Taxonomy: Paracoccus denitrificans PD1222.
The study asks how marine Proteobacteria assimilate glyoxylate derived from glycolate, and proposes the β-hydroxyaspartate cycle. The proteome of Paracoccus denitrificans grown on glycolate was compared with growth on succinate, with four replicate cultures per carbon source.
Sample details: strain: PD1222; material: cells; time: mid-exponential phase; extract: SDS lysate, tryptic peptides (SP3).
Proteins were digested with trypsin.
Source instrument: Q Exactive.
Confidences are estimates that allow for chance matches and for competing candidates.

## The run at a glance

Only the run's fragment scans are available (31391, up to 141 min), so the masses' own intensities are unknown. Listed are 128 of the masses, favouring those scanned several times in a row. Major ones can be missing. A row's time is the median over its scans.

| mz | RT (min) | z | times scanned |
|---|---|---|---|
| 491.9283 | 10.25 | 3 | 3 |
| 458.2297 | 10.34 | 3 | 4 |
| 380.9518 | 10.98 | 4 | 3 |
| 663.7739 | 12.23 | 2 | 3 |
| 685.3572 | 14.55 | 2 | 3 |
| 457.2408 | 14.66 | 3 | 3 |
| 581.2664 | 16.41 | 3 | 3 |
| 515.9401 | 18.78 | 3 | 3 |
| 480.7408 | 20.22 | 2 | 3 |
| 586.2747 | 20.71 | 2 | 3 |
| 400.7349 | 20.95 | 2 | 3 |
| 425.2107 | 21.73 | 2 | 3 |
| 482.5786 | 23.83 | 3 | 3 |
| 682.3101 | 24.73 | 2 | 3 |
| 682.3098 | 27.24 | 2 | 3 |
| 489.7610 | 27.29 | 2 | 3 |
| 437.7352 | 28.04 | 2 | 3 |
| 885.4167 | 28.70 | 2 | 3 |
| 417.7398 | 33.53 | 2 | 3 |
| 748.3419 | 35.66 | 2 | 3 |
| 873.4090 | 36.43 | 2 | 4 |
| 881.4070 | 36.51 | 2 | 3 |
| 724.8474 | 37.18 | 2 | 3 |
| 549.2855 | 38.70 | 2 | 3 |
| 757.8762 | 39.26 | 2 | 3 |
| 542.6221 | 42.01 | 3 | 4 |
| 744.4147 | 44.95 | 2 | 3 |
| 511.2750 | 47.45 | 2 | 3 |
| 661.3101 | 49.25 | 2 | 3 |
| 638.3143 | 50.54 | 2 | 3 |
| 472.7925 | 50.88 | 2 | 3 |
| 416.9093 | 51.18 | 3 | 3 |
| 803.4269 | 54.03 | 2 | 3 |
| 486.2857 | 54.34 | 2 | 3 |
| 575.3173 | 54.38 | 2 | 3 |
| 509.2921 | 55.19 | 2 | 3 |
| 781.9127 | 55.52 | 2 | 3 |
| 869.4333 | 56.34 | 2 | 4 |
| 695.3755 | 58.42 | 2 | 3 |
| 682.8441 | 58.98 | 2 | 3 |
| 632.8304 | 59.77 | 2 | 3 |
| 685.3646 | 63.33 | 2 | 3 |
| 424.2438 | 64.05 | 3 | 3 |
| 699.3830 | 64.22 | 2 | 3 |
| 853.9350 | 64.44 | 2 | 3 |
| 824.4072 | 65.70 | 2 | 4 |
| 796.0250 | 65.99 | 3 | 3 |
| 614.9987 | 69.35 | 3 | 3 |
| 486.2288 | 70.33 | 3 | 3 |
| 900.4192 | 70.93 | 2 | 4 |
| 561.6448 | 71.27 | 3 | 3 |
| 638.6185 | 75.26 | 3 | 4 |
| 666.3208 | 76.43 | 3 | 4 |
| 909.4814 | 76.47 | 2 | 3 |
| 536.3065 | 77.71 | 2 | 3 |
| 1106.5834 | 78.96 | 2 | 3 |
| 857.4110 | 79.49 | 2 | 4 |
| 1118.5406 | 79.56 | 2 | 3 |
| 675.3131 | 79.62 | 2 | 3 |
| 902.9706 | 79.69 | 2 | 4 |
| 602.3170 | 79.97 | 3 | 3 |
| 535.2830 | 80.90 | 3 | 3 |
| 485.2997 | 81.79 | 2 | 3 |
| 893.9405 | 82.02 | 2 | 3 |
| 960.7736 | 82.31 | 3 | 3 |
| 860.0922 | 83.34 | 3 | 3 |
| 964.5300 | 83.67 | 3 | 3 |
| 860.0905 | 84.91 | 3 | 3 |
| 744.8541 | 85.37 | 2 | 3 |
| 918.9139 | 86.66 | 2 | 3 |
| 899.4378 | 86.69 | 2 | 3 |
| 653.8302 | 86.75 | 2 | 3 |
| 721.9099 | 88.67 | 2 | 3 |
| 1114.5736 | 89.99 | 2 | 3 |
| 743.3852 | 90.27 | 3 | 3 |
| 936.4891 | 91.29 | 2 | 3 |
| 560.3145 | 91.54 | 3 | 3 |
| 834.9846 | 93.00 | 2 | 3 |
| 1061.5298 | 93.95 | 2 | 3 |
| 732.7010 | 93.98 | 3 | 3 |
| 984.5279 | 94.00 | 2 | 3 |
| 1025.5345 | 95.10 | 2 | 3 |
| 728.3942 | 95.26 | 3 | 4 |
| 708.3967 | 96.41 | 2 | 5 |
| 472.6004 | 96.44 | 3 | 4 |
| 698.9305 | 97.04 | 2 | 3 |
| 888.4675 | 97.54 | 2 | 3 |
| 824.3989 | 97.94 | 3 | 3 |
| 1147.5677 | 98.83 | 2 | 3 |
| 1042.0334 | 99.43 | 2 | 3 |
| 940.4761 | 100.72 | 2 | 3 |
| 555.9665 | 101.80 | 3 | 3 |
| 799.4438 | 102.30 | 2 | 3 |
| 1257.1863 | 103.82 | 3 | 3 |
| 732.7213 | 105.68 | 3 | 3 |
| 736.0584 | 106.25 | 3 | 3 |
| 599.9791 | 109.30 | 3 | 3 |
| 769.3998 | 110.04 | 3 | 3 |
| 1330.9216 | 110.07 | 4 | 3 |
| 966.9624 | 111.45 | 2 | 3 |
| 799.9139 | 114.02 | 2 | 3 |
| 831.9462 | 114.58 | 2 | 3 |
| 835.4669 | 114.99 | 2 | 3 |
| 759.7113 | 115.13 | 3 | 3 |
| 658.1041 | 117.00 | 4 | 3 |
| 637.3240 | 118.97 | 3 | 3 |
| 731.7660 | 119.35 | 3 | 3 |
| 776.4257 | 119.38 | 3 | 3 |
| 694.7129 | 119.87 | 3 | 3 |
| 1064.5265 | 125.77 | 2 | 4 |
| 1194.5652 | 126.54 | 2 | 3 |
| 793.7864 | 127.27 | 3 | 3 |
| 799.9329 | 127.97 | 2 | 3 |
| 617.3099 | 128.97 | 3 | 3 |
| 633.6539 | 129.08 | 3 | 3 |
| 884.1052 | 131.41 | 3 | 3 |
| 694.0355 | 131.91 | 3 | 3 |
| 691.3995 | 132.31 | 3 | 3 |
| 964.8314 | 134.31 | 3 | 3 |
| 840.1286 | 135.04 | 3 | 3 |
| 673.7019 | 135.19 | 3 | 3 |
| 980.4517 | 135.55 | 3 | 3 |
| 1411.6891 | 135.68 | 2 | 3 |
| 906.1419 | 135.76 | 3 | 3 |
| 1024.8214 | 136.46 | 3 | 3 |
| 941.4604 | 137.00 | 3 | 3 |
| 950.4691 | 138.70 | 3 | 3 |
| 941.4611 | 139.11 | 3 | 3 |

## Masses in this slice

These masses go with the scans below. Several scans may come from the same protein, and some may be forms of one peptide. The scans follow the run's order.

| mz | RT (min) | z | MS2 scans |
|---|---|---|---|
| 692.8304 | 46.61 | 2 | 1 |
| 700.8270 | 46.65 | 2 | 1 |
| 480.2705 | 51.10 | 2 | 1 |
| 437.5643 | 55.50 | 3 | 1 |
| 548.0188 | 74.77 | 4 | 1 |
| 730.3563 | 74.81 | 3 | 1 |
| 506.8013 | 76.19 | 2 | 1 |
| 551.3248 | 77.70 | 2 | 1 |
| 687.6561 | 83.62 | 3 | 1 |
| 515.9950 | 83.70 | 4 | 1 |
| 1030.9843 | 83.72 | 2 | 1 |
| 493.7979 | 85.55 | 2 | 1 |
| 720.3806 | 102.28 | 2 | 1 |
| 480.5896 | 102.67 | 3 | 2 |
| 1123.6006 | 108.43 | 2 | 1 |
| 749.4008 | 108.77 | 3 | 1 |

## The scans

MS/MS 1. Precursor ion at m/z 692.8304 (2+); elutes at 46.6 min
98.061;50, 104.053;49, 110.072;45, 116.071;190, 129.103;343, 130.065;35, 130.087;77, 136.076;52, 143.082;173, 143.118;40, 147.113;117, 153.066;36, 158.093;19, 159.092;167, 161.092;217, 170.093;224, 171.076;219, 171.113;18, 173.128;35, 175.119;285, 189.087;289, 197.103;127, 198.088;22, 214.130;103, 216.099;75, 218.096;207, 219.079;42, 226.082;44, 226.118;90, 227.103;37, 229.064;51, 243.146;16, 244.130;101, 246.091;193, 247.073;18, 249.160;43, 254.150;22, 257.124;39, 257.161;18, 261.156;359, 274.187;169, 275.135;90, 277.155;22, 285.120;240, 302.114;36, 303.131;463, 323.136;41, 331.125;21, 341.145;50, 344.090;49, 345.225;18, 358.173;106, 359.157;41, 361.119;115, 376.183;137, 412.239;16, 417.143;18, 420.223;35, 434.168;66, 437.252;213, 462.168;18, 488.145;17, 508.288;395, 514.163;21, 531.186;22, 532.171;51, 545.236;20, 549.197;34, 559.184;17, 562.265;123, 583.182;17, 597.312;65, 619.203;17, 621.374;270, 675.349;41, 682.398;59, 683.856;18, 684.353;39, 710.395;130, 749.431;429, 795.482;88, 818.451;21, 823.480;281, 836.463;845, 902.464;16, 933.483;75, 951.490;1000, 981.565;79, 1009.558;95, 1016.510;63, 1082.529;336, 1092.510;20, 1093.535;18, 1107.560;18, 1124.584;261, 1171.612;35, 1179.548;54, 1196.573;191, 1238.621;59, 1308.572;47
Ranked matches:
1. STNMDSGAIAYVR (confident, 99%)
Source protein: UTP--glucose-1-phosphate uridylyltransferase (Pden_2297, A1B4E4)
Fragment assignments: {"y1": 175.119, "y2": 274.187, "y3": 437.252, "y4": 508.288, "y5": 621.374, "y7": 749.431, "y8": 836.463, "y9": 951.490, "y10": 1082.529, "y11": 1196.573, "b2": 189.087, "b3": 303.131, "b4": 434.168, "b5": 549.197, "y1-NH3": 158.093, "y2-NH3": 257.161, "y3-NH3": 420.223, "y8-H2O": 818.451, "y9-H2O": 933.483, "y11-NH3": 1179.548, "b2-H2O": 171.076, "b3-H2O": 285.120, "b4-NH3": 417.143, "b5-H2O": 531.186, "b5-NH3": 532.171, "b6-NH3": 619.203, "a2": 161.092, "a3": 275.135, "TN-H2O internal": 198.088, "TN internal": 216.099, "NM-CO internal": 218.096, "MD-CO internal": 219.079, "NM internal": 246.091, "MD internal": 247.073, "DSGA internal": 331.125, "NMD internal": 361.119, "TNMD internal": 462.168, "immonium M": 104.053, "immonium Y": 136.076}
Another precursor seems to contribute: GRPTANLLWDNK (2+), giving y1 147.113, b2 214.130, y2 261.156, y3 376.183, y4 562.265, b6 597.312, y5 675.349, b7 710.395, b8 823.480, b9 1009.558, b10 1124.584, y10 1171.612, b11 1238.621

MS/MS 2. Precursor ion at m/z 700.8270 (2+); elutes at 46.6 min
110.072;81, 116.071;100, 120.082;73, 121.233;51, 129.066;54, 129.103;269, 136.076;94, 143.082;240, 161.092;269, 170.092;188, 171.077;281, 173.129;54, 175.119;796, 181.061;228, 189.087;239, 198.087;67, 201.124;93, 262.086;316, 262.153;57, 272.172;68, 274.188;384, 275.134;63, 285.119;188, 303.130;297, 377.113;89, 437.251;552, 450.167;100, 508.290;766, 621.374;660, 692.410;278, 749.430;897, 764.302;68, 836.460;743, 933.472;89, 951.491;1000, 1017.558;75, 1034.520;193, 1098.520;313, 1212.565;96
Relative to scan 1, the neutral mass is about 15.99 Da heavier. Recurring here: that scan's y1, y2, y3, y4, y5, y7, y8 and y9. Moved by the same mass: that scan's b4 to 450.167, y10 to 1098.520, y11 to 1212.565.
Ranked matches:
1. STNM[Oxidation]DSGAIAYVR (confident, 99%)
Source protein: UTP--glucose-1-phosphate uridylyltransferase (Pden_2297, A1B4E4)
Fragment assignments: {"y1": 175.119, "y2": 274.188, "y3": 437.251, "y4": 508.290, "y5": 621.374, "y6": 692.410, "y7": 749.430, "y8": 836.460, "y9": 951.491, "y10": 1098.520, "y11": 1212.565, "b2": 189.087, "b3": 303.130, "b4": 450.167, "y9-H2O": 933.472, "b2-H2O": 171.077, "b3-H2O": 285.119, "a2": 161.092, "a3": 275.134, "GA internal": 129.066, "NM[Oxidation] internal": 262.086, "NM[Oxidation]D internal": 377.113, "immonium Y": 136.076}

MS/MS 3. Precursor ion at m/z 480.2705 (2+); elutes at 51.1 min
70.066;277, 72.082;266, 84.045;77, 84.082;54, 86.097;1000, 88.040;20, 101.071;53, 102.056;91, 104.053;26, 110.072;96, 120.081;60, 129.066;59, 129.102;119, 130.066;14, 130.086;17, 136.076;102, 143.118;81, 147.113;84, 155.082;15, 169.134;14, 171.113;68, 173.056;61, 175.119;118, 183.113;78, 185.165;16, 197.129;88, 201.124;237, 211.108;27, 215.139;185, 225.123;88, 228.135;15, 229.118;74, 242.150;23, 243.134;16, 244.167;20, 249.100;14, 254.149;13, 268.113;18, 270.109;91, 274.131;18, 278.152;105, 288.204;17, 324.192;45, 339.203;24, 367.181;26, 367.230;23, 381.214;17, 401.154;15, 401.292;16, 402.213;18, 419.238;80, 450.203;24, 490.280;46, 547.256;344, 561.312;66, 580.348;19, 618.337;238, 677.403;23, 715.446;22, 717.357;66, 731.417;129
Ranked matches:
1. EVLGAAPFR (confident, 99%)
Source protein: Transcriptional regulator, GntR family (Pden_0279, A1AYP9)
Fragment assignments: {"y1": 175.119, "y3": 419.238, "y4": 490.280, "y5": 561.312, "y6": 618.337, "y7": 731.417, "b2": 229.118, "y3-NH3": 402.213, "b2-H2O": 211.108, "b3-H2O": 324.192, "b4-H2O": 381.214, "a1": 102.056, "a2": 201.124, "GA-CO internal": 101.071, "GA internal": 129.066, "LG-CO internal": 143.118, "LG internal": 171.113, "LGA internal": 242.150, "immonium P": 70.066, "immonium V": 72.082, "immonium E-H2O": 84.045, "immonium L/I": 86.097, "immonium F": 120.081}

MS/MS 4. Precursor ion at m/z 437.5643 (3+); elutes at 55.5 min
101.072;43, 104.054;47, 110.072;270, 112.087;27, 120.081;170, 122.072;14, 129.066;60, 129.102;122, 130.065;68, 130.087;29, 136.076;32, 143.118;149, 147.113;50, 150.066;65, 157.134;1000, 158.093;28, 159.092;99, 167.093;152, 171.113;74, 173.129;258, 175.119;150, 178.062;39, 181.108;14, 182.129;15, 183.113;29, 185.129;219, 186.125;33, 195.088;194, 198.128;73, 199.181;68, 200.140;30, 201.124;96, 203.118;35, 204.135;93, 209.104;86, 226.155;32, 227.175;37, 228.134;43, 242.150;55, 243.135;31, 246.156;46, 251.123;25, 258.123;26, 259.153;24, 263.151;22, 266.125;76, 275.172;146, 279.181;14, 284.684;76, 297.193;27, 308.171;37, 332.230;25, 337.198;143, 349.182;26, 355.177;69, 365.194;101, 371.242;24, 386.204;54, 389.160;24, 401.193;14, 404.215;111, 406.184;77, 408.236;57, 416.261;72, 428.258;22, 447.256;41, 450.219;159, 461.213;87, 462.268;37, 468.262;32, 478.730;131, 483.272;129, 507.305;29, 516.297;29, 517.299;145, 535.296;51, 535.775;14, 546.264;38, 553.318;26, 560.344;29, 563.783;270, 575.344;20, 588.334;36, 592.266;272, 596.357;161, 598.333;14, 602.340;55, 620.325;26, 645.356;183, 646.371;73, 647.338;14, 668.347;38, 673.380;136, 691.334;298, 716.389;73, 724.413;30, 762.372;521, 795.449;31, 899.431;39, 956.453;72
Ranked matches:
1. ALGLGHAVWC[Carbamidomethyl]AR (confident, 99%)
Source protein: UTP--glucose-1-phosphate uridylyltransferase (Pden_2297, A1B4E4)
Fragment assignments: {"y1": 175.119, "y2": 246.156, "y3": 406.184, "y4": 592.266, "y5": 691.334, "y6": 762.372, "y7": 899.431, "y7 2+": 450.219, "y8": 956.453, "y8 2+": 478.730, "y10 2+": 563.783, "y11 2+": 620.325, "b2": 185.129, "b3": 242.150, "y1-NH3": 158.093, "y3-NH3": 389.160, "b7-H2O": 602.340, "a2": 157.134, "LG-CO internal": 143.118, "GH-CO internal": 167.093, "LG internal": 171.113, "HA-CO internal": 181.108, "GH internal": 195.088, "HA internal": 209.104, "GLG internal": 228.134, "GHA internal": 266.125, "LGH internal": 308.171, "GLGH internal": 365.194, "immonium H": 110.072, "immonium R-NH3": 112.087, "immonium W": 159.092}
Another precursor seems to contribute: KPAWIAGALEAGK (3+), giving y1 147.113, y2 204.135, b2 226.155, y3 275.172, b3 297.193, y4 404.215, b4 483.272, y5 517.299, y6 588.334, b5 596.357, y7 645.356, y8 716.389, b7 724.413, b8 795.449

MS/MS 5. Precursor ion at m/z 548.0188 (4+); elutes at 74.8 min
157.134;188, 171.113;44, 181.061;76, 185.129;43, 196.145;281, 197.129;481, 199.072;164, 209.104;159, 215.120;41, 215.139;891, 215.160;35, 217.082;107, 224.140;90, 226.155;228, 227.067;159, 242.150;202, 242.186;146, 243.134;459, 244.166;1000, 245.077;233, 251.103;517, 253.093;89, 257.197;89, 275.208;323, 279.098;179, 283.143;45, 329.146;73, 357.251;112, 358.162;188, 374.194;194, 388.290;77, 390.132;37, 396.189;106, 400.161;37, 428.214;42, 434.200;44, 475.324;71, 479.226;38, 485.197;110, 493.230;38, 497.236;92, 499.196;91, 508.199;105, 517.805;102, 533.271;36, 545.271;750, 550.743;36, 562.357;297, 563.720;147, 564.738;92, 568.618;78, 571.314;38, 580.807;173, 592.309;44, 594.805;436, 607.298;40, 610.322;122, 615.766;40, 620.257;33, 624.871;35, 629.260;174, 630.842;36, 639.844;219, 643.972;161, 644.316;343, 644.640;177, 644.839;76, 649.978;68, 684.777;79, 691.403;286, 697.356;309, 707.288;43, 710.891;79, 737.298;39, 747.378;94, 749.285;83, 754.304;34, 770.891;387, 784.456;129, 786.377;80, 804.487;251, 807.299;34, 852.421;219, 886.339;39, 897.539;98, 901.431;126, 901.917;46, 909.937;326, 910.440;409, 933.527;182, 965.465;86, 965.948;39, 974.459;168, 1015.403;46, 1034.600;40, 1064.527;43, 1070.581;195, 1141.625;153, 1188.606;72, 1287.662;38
Ranked matches:
1. GALEDYFDHAHELESSLKK (confident, 99%)
Source protein: UTP--glucose-1-phosphate uridylyltransferase (Pden_2297, A1B4E4)
Fragment assignments: {"y2": 275.208, "y3": 388.290, "y4": 475.324, "y5": 562.357, "y6": 691.403, "y7": 804.487, "y8": 933.527, "y9": 1070.581, "y10": 1141.625, "y10 2+": 571.314, "y11 2+": 639.844, "y12 2+": 697.356, "y13 2+": 770.891, "y14 2+": 852.421, "y14 3+": 568.618, "y15 2+": 909.937, "y16 2+": 974.459, "y16 3+": 649.978, "b3": 242.150, "y2-H2O": 257.197, "y11-H2O 2+": 630.842, "y15-NH3 2+": 901.431, "y16-NH3 2+": 965.948, "b3-H2O": 224.140, "LED internal": 358.162, "FDH internal": 400.161, "y15 2+ isotope": 910.440}

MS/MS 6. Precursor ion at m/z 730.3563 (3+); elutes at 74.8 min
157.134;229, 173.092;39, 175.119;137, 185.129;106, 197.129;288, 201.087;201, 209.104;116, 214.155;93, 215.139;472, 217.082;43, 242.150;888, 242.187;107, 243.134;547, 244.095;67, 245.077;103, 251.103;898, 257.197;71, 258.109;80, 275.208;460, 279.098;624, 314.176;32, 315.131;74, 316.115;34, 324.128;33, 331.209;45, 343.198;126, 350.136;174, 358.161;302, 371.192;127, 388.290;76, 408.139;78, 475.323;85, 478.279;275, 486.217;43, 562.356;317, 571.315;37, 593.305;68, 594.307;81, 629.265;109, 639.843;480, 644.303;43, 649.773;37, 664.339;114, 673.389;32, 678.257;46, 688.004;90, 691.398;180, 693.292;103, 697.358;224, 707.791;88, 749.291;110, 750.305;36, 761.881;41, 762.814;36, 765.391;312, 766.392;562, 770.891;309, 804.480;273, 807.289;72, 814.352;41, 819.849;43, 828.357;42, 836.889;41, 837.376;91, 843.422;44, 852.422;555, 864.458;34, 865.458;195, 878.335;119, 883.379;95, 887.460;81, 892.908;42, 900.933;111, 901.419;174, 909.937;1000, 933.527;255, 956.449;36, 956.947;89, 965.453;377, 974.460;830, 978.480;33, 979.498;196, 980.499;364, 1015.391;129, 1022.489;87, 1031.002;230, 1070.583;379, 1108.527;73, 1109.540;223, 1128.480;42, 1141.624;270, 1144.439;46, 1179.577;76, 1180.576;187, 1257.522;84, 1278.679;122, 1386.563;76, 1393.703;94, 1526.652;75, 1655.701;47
Same neutral mass as scan 5, at another charge and at about the same time. Shared peaks include scan 5's y10, y10 2+, y11 2+, y12 2+, y13 2+, y14 2+, y15 2+ and y16 2+.
Ranked matches:
1. GALEDYFDHAHELESSLKK (confident, 99%)
Source protein: UTP--glucose-1-phosphate uridylyltransferase (Pden_2297, A1B4E4)
Fragment assignments: {"y2": 275.208, "y3": 388.290, "y4": 475.323, "y5": 562.356, "y6": 691.398, "y7": 804.480, "y8": 933.527, "y9": 1070.583, "y10": 1141.624, "y10 2+": 571.315, "y11": 1278.679, "y11 2+": 639.843, "y12": 1393.703, "y12 2+": 697.358, "y13 2+": 770.891, "y14 2+": 852.422, "y15 2+": 909.937, "y16 2+": 974.460, "y17 2+": 1031.002, "b3": 242.150, "b4": 371.192, "b5": 486.217, "b12 2+": 693.292, "b14 2+": 814.352, "y2-H2O": 257.197, "y6-H2O": 673.389, "y13-H2O 2+": 761.881, "y14-H2O 2+": 843.422, "y15-H2O 2+": 900.933, "y15-NH3 2+": 901.419, "y16-H2O 2+": 965.453, "y17-NH3 2+": 1022.489, "a3": 214.155, "a4": 343.198, "AL-CO internal": 157.134, "AL internal": 185.129, "HA internal": 209.104, "LE-CO internal": 215.139, "ES internal": 217.082, "LK internal": 242.187, "LE internal": 243.134, "ED internal": 245.077, "DHA internal": 324.128, "LED internal": 358.161, "EDY internal": 408.139}
Another precursor seems to contribute: DYAENVTADFGVR (2+), giving y1 175.119, b2 279.098, y3 331.209, b3 350.136, y4 478.279, y5 593.305, y6 664.339, y7 765.391, y8 864.458

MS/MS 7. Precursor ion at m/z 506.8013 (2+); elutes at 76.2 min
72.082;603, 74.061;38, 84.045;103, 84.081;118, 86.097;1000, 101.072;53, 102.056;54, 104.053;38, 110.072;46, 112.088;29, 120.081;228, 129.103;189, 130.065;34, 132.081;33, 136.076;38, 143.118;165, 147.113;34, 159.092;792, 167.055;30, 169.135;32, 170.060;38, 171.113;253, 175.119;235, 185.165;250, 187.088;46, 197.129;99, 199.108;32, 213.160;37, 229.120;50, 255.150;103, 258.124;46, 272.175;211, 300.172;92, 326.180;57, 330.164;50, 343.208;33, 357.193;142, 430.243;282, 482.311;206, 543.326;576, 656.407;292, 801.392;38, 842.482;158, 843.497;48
Ranked matches:
1. VAWLLSPAR (confident, 99%)
Source protein: Transcriptional regulator, GntR family (Pden_0279, A1AYP9)
Fragment assignments: {"y1": 175.119, "y3": 343.208, "y4": 430.243, "y5": 543.326, "y6": 656.407, "y7": 842.482, "b2": 171.113, "b3": 357.193, "y3-NH3": 326.180, "a2": 143.118, "AW internal": 258.124, "WL-CO internal": 272.175, "WL internal": 300.172, "immonium V": 72.082, "immonium L/I": 86.097, "immonium R-NH3": 112.088, "immonium W": 159.092}

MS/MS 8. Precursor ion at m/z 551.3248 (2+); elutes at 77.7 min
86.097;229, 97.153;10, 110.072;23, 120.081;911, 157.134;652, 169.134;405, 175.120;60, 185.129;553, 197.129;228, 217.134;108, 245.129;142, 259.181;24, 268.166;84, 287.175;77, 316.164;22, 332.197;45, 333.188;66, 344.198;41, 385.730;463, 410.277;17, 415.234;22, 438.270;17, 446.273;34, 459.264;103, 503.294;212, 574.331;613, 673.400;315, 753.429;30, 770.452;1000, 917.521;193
Ranked matches:
1. AIFPVAGLGTR (confident, 99%)
Source protein: UTP--glucose-1-phosphate uridylyltransferase (Pden_2297, A1B4E4)
Fragment assignments: {"y1": 175.120, "y3": 333.188, "y4": 446.273, "y5": 503.294, "y6": 574.331, "y7": 673.400, "y8": 770.452, "y8 2+": 385.730, "y9": 917.521, "y9 2+": 459.264, "b2": 185.129, "b3": 332.197, "y3-NH3": 316.164, "y8-NH3": 753.429, "a2": 157.134, "PV-CO internal": 169.134, "PV internal": 197.129, "FP-CO internal": 217.134, "FP internal": 245.129, "PVA internal": 268.166, "FPV internal": 344.198, "FPVA internal": 415.234, "PVAGL internal": 438.270, "immonium L/I": 86.097, "immonium F": 120.081}

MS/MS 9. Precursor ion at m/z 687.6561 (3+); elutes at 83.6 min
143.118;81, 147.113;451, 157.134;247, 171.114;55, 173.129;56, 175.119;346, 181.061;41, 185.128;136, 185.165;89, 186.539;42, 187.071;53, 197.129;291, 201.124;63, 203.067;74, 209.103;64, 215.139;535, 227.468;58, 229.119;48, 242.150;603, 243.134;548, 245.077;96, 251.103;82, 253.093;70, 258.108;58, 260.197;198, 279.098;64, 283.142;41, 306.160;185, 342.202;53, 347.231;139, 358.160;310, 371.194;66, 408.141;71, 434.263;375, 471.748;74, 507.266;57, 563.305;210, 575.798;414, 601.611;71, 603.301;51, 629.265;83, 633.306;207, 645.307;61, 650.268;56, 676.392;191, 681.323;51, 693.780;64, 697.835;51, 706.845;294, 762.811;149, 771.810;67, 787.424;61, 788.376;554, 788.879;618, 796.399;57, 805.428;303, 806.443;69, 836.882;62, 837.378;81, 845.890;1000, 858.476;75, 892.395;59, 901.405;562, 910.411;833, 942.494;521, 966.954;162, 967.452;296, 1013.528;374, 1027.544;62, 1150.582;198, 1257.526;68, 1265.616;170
Relative to scan 5, the neutral mass is about 128.10 Da lighter. Shared peaks include scan 5's b3. Shifted by that mass: that scan's y2 to 147.113 (y1 here), y3 to 260.197 (y2 here), y4 to 347.231 (y3 here), y5 to 434.263 (y4 here), y6 to 563.305 (y5 here).
Ranked matches:
1. GALEDYFDHAHELESSLK (confident, 99%)
Source protein: UTP--glucose-1-phosphate uridylyltransferase (Pden_2297, A1B4E4)
Fragment assignments: {"y1": 147.113, "y2": 260.197, "y3": 347.231, "y4": 434.263, "y5": 563.305, "y6": 676.392, "y7": 805.428, "y8": 942.494, "y8 2+": 471.748, "y9": 1013.528, "y9 2+": 507.266, "y10": 1150.582, "y10 2+": 575.798, "y11": 1265.616, "y11 2+": 633.306, "y12 2+": 706.845, "y13 2+": 788.376, "y14 2+": 845.890, "y15 2+": 910.411, "y16 2+": 966.954, "b3": 242.150, "b4": 371.194, "y7-H2O": 787.424, "y12-H2O 2+": 697.835, "y14-H2O 2+": 836.882, "y14-NH3 2+": 837.378, "AL-CO internal": 157.134, "SL-CO internal": 173.129, "AL internal": 185.128, "SL internal": 201.124, "HA internal": 209.103, "LE-CO internal": 215.139, "LE internal": 243.134, "ED internal": 245.077, "DY-CO internal": 251.103, "DH internal": 253.093, "DY internal": 279.098, "LED internal": 358.160, "EDY internal": 408.141, "y13 2+ isotope": 788.879, "y16 2+ isotope": 967.452}

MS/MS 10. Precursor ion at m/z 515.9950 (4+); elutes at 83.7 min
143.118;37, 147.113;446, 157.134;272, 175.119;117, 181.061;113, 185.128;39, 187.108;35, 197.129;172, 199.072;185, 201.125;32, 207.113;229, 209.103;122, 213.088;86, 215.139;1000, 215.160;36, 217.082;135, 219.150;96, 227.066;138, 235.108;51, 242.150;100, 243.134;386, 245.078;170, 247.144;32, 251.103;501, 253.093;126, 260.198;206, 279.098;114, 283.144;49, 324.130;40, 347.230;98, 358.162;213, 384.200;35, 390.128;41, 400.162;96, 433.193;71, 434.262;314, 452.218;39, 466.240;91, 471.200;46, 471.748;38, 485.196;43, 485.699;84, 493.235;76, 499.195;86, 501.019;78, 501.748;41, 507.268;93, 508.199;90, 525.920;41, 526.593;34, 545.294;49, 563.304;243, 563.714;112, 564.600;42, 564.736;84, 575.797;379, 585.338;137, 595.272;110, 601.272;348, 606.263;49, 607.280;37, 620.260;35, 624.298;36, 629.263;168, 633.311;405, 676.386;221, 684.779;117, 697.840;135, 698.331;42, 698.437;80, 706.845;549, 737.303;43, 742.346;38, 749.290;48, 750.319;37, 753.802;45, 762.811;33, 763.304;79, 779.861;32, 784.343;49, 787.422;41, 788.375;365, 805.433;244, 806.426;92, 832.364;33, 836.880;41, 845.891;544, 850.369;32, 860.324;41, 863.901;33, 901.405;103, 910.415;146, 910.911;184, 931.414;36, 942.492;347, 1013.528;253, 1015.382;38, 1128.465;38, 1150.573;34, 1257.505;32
The same neutral mass as scan 9, in a different charge state and at about the same time. The peaks in common include that scan's y9, y9 2+, y10 2+, y11 2+, y12 2+, y13 2+, y14 2+ and y15 2+.
Ranked matches:
1. GALEDYFDHAHELESSLK (confident, 99%)
Source protein: UTP--glucose-1-phosphate uridylyltransferase (Pden_2297, A1B4E4)
Fragment assignments: {"y1": 147.113, "y2": 260.198, "y3": 347.230, "y4": 434.262, "y5": 563.304, "y6": 676.386, "y7": 805.433, "y8": 942.492, "y8 2+": 471.748, "y9": 1013.528, "y9 2+": 507.268, "y10 2+": 575.797, "y10 3+": 384.200, "y11 2+": 633.311, "y12 2+": 706.845, "y13 2+": 788.375, "y13 3+": 525.920, "y14 2+": 845.891, "y15 2+": 910.415, "y15 3+": 607.280, "b3": 242.150, "y5-H2O": 545.294, "y7-H2O": 787.422, "y12-H2O 2+": 697.840, "y12-NH3 2+": 698.331, "y13-NH3 2+": 779.861, "y14-H2O 2+": 836.880, "AL-CO internal": 157.134, "AL internal": 185.128, "ES-H2O internal": 199.072, "SL internal": 201.125, "HA internal": 209.103, "LE-CO internal": 215.139, "ES internal": 217.082, "ED-H2O internal": 227.066, "LE internal": 243.134, "ED internal": 245.078, "DY-CO internal": 251.103, "DH internal": 253.093, "DY internal": 279.098, "DHA internal": 324.130, "LED internal": 358.162, "FDH internal": 400.162, "FDHA internal": 471.200, "y15 2+ isotope": 910.911}

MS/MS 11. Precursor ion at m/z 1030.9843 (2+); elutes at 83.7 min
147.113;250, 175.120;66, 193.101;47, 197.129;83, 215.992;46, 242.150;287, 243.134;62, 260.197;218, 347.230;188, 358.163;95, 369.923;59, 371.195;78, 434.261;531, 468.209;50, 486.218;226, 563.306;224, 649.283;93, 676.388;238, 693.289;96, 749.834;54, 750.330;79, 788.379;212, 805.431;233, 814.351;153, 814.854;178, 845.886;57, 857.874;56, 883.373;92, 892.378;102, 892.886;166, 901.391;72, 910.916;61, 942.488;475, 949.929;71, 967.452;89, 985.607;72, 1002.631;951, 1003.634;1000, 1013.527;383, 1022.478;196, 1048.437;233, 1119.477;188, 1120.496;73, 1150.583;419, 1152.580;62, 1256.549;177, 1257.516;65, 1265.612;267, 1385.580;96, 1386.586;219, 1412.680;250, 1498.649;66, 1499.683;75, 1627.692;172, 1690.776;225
The same neutral mass as scan 10, in a different charge state and at about the same time. Shared peaks include scan 10's y4, y5, y6, y7, y8, y9, y13 2+ and y14 2+.
Ranked matches:
1. GALEDYFDHAHELESSLK (confident, 99%)
Source protein: UTP--glucose-1-phosphate uridylyltransferase (Pden_2297, A1B4E4)
Fragment assignments: {"y1": 147.113, "y2": 260.197, "y3": 347.230, "y4": 434.261, "y5": 563.306, "y6": 676.388, "y7": 805.431, "y8": 942.488, "y9": 1013.527, "y10": 1150.583, "y11": 1265.612, "y12": 1412.680, "y13 2+": 788.379, "y14": 1690.776, "y14 2+": 845.886, "b3": 242.150, "b4": 371.195, "b5": 486.218, "b6": 649.283, "b9": 1048.437, "b10": 1119.477, "b11": 1256.549, "b12": 1385.580, "b12 2+": 693.289, "b13": 1498.649, "b13 2+": 749.834, "b14": 1627.692, "b14 2+": 814.351, "b15 2+": 857.874, "b16 2+": 901.391, "b5-H2O": 468.209, "b16-H2O 2+": 892.378, "p-NH3 2+": 1022.478, "LE internal": 243.134, "LED internal": 358.163, "b13 2+ isotope": 750.330, "b14 2+ isotope": 814.854, "b16-H2O 2+ isotope": 892.886}

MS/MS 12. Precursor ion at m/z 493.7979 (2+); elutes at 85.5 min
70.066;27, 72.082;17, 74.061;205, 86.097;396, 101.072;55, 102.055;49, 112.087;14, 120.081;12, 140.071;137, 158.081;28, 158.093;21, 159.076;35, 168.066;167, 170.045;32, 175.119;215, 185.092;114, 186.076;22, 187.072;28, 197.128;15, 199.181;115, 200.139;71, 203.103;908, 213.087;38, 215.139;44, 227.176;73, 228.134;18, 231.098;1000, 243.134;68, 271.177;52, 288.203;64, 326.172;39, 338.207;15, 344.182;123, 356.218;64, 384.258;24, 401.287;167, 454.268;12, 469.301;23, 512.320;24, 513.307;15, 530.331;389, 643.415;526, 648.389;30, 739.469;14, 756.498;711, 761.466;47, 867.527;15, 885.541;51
Ranked matches:
1. TELLEILR (confident, 99%)
Source protein: UTP--glucose-1-phosphate uridylyltransferase (Pden_2297, A1B4E4)
Fragment assignments: {"y1": 175.119, "y2": 288.203, "y3": 401.287, "y4": 530.331, "y5": 643.415, "y6": 756.498, "y7": 885.541, "b2": 231.098, "b3": 344.182, "y1-NH3": 158.093, "y2-NH3": 271.177, "y3-NH3": 384.258, "y4-H2O": 512.320, "y4-NH3": 513.307, "y6-NH3": 739.469, "y7-H2O": 867.527, "b2-H2O": 213.087, "b3-H2O": 326.172, "a1": 74.061, "a2": 203.103, "LL-CO internal": 199.181, "EL-CO internal": 215.139, "LL internal": 227.176, "EL internal": 243.134, "ELL-H2O internal": 338.207, "ELL internal": 356.218, "LLEI internal": 469.301, "immonium L/I": 86.097, "immonium E": 102.055, "immonium R-NH3": 112.087}

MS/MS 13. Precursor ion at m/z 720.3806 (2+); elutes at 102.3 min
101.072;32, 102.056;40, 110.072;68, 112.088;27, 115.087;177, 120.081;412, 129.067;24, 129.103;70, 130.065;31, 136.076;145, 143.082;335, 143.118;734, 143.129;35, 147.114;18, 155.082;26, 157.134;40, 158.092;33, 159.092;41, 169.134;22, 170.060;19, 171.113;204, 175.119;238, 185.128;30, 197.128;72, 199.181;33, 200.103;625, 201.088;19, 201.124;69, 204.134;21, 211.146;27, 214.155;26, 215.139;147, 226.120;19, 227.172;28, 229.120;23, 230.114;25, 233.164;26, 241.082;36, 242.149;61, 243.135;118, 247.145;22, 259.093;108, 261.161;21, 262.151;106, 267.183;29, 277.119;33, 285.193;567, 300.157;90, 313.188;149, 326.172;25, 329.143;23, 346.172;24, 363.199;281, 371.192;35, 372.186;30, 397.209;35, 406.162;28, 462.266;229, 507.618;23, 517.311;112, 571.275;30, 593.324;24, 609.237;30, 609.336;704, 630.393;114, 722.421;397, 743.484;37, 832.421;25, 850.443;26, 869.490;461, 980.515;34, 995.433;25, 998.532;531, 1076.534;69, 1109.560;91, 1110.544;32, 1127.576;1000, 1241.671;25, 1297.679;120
Ranked matches:
1. AAGIEEFIFVTSR (confident, 99%)
Source protein: UTP--glucose-1-phosphate uridylyltransferase (Pden_2297, A1B4E4)
Fragment assignments: {"y1": 175.119, "y2": 262.151, "y3": 363.199, "y4": 462.266, "y5": 609.336, "y6": 722.421, "y7": 869.490, "y8": 998.532, "y9": 1127.576, "y11": 1297.679, "b2": 143.082, "b3": 200.103, "b4": 313.188, "b6": 571.275, "y1-NH3": 158.092, "y3-NH3": 346.172, "y8-H2O": 980.515, "y9-H2O": 1109.560, "y9-NH3": 1110.544, "a2": 115.087, "a4": 285.193, "AG-CO internal": 101.072, "AG internal": 129.067, "GI-CO internal": 143.118, "GI internal": 171.113, "VT internal": 201.124, "IE-CO internal": 215.139, "FI-CO internal": 233.164, "EE-H2O internal": 241.082, "AGI internal": 242.149, "IE internal": 243.135, "FV internal": 247.145, "EE internal": 259.093, "FI internal": 261.161, "EF internal": 277.119, "GIE internal": 300.157, "AGIE internal": 371.192, "EEF internal": 406.162, "immonium E": 102.056, "immonium R-NH3": 112.088, "immonium F": 120.081}

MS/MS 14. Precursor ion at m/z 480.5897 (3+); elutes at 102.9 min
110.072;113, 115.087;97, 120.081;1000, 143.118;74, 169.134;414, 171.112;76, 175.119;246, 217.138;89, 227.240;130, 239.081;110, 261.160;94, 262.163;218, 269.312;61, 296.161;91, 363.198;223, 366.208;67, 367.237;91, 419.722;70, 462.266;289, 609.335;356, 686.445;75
The same neutral mass as scan 13, at another charge. Recurring here: scan 13's y1, y3, y4 and y5.
Ranked matches:
1. AAGIEEFIFVTSR (fairly confident, 90%)
Source protein: UTP--glucose-1-phosphate uridylyltransferase (Pden_2297, A1B4E4)
Fragment assignments: {"y1": 175.119, "y3": 363.198, "y4": 462.266, "y5": 609.335, "y5-H2O 2+": 296.161, "a2": 115.087, "GI-CO internal": 143.118, "GI internal": 171.112, "FI internal": 261.160, "immonium F": 120.081}

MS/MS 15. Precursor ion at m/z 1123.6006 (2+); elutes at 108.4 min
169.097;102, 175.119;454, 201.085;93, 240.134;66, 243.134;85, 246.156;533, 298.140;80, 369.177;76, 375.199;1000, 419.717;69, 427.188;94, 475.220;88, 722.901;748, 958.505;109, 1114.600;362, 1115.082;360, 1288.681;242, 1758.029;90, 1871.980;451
Ranked matches:
1. EIMTLVDRPLIQYAIDEAR (fairly confident, 90%)
Source protein: UTP--glucose-1-phosphate uridylyltransferase (Pden_2297, A1B4E4)
Fragment assignments: {"y1": 175.119, "y2": 246.156, "y3": 375.199, "y11": 1288.681, "y12 2+": 722.901, "b2": 243.134, "b4": 475.220, "b8": 958.505, "b16": 1871.980, "p-H2O 2+": 1114.600, "p-NH3 2+": 1115.082, "EA internal": 201.085}

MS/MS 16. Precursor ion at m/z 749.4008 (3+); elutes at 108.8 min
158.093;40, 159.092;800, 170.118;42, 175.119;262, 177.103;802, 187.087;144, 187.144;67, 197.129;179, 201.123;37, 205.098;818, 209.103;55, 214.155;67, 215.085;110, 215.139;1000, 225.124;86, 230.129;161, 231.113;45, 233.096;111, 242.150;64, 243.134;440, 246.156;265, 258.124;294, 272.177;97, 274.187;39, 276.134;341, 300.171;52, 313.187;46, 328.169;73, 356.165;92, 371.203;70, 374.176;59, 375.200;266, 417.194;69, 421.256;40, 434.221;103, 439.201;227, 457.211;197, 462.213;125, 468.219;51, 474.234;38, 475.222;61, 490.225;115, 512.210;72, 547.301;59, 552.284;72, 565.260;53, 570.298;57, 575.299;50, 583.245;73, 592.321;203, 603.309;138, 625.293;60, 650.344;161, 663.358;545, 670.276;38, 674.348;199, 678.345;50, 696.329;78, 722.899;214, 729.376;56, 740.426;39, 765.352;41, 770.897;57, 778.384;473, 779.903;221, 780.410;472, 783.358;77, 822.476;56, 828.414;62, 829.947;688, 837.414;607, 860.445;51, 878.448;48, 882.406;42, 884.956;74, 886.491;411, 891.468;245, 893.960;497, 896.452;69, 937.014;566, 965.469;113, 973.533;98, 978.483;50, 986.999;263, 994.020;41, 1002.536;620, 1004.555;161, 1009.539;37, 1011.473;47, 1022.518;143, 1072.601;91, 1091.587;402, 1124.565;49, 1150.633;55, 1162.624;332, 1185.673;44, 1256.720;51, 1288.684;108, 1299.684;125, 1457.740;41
The same neutral mass as scan 15, at another charge and at about the same time. Shared peaks include scan 15's b2, b4, y1, y2, y3, y11 and y12 2+.
Ranked matches:
1. EIMTLVDRPLIQYAIDEAR (confident, 99%)
Source protein: UTP--glucose-1-phosphate uridylyltransferase (Pden_2297, A1B4E4)
Fragment assignments: {"y1": 175.119, "y2": 246.156, "y3": 375.200, "y4": 490.225, "y5": 603.309, "y6": 674.348, "y7": 837.414, "y8": 965.469, "y11": 1288.684, "y12 2+": 722.899, "y13 2+": 780.410, "y14 2+": 829.947, "y15 2+": 886.491, "y16 2+": 937.014, "y17 2+": 1002.536, "b2": 243.134, "b3": 374.176, "b4": 475.222, "y1-NH3": 158.093, "y8-H2O 2+": 474.234, "y17-NH3 2+": 994.020, "b2-H2O": 225.124, "b3-H2O": 356.165, "b4-H2O": 457.211, "b5-H2O": 570.298, "b10-H2O": 1150.633, "a2": 215.139, "IQ-CO internal": 214.155, "MT-H2O internal": 215.085, "MT internal": 233.096, "IQ internal": 242.150, "VDR internal": 371.203}
Another precursor seems to contribute: GFAWLDTGTHASLLDAGNFVR (3+), giving b2 205.098, y2 274.187, b3 276.134, y3 421.256, b4 462.213, b5 575.299, y5 592.321, y6 663.358, y7 778.384, y8 891.468, y9 1004.555, y10 1091.587, y11 1162.624, y12 1299.684

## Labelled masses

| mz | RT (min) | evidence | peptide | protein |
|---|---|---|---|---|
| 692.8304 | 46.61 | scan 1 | STNMDSGAIAYVR | UTP--glucose-1-phosphate uridylyltransferase (A1B4E4) |
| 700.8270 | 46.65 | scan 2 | STNM[Oxidation]DSGAIAYVR | UTP--glucose-1-phosphate uridylyltransferase (A1B4E4) |
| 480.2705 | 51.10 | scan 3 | EVLGAAPFR | Transcriptional regulator, GntR family (A1AYP9) |
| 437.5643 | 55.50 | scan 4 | ALGLGHAVWC[Carbamidomethyl]AR | UTP--glucose-1-phosphate uridylyltransferase (A1B4E4) |
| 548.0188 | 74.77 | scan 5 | GALEDYFDHAHELESSLKK | UTP--glucose-1-phosphate uridylyltransferase (A1B4E4) |
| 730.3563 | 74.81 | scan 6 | GALEDYFDHAHELESSLKK | UTP--glucose-1-phosphate uridylyltransferase (A1B4E4) |
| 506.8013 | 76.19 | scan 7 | VAWLLSPAR | Transcriptional regulator, GntR family (A1AYP9) |
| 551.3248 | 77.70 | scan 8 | AIFPVAGLGTR | UTP--glucose-1-phosphate uridylyltransferase (A1B4E4) |
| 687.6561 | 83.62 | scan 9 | GALEDYFDHAHELESSLK | UTP--glucose-1-phosphate uridylyltransferase (A1B4E4) |
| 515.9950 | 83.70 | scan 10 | GALEDYFDHAHELESSLK | UTP--glucose-1-phosphate uridylyltransferase (A1B4E4) |
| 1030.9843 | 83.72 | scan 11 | GALEDYFDHAHELESSLK | UTP--glucose-1-phosphate uridylyltransferase (A1B4E4) |
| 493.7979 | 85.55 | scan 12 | TELLEILR | UTP--glucose-1-phosphate uridylyltransferase (A1B4E4) |
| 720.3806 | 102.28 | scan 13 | AAGIEEFIFVTSR | UTP--glucose-1-phosphate uridylyltransferase (A1B4E4) |
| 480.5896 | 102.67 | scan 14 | AAGIEEFIFVTSR | UTP--glucose-1-phosphate uridylyltransferase (A1B4E4) |
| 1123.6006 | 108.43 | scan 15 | EIMTLVDRPLIQYAIDEAR | UTP--glucose-1-phosphate uridylyltransferase (A1B4E4) |
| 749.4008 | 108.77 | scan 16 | EIMTLVDRPLIQYAIDEAR | UTP--glucose-1-phosphate uridylyltransferase (A1B4E4) |

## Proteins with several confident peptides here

- Scans 1, 2, 4, 5, 6, 8, 9, 10, 11, 12, 13, 14, 15 and 16: 8 peptides of UTP--glucose-1-phosphate uridylyltransferase (Pden_2297, A1B4E4). These scans cover residues 8-18, 29-60, 63-81, 85-105 and 109-120 of its 296 residues.
- Scans 3 and 7: 2 peptides of Transcriptional regulator, GntR family (Pden_0279, A1AYP9). These scans cover residues 309-317 and 370-378 of its 461 residues.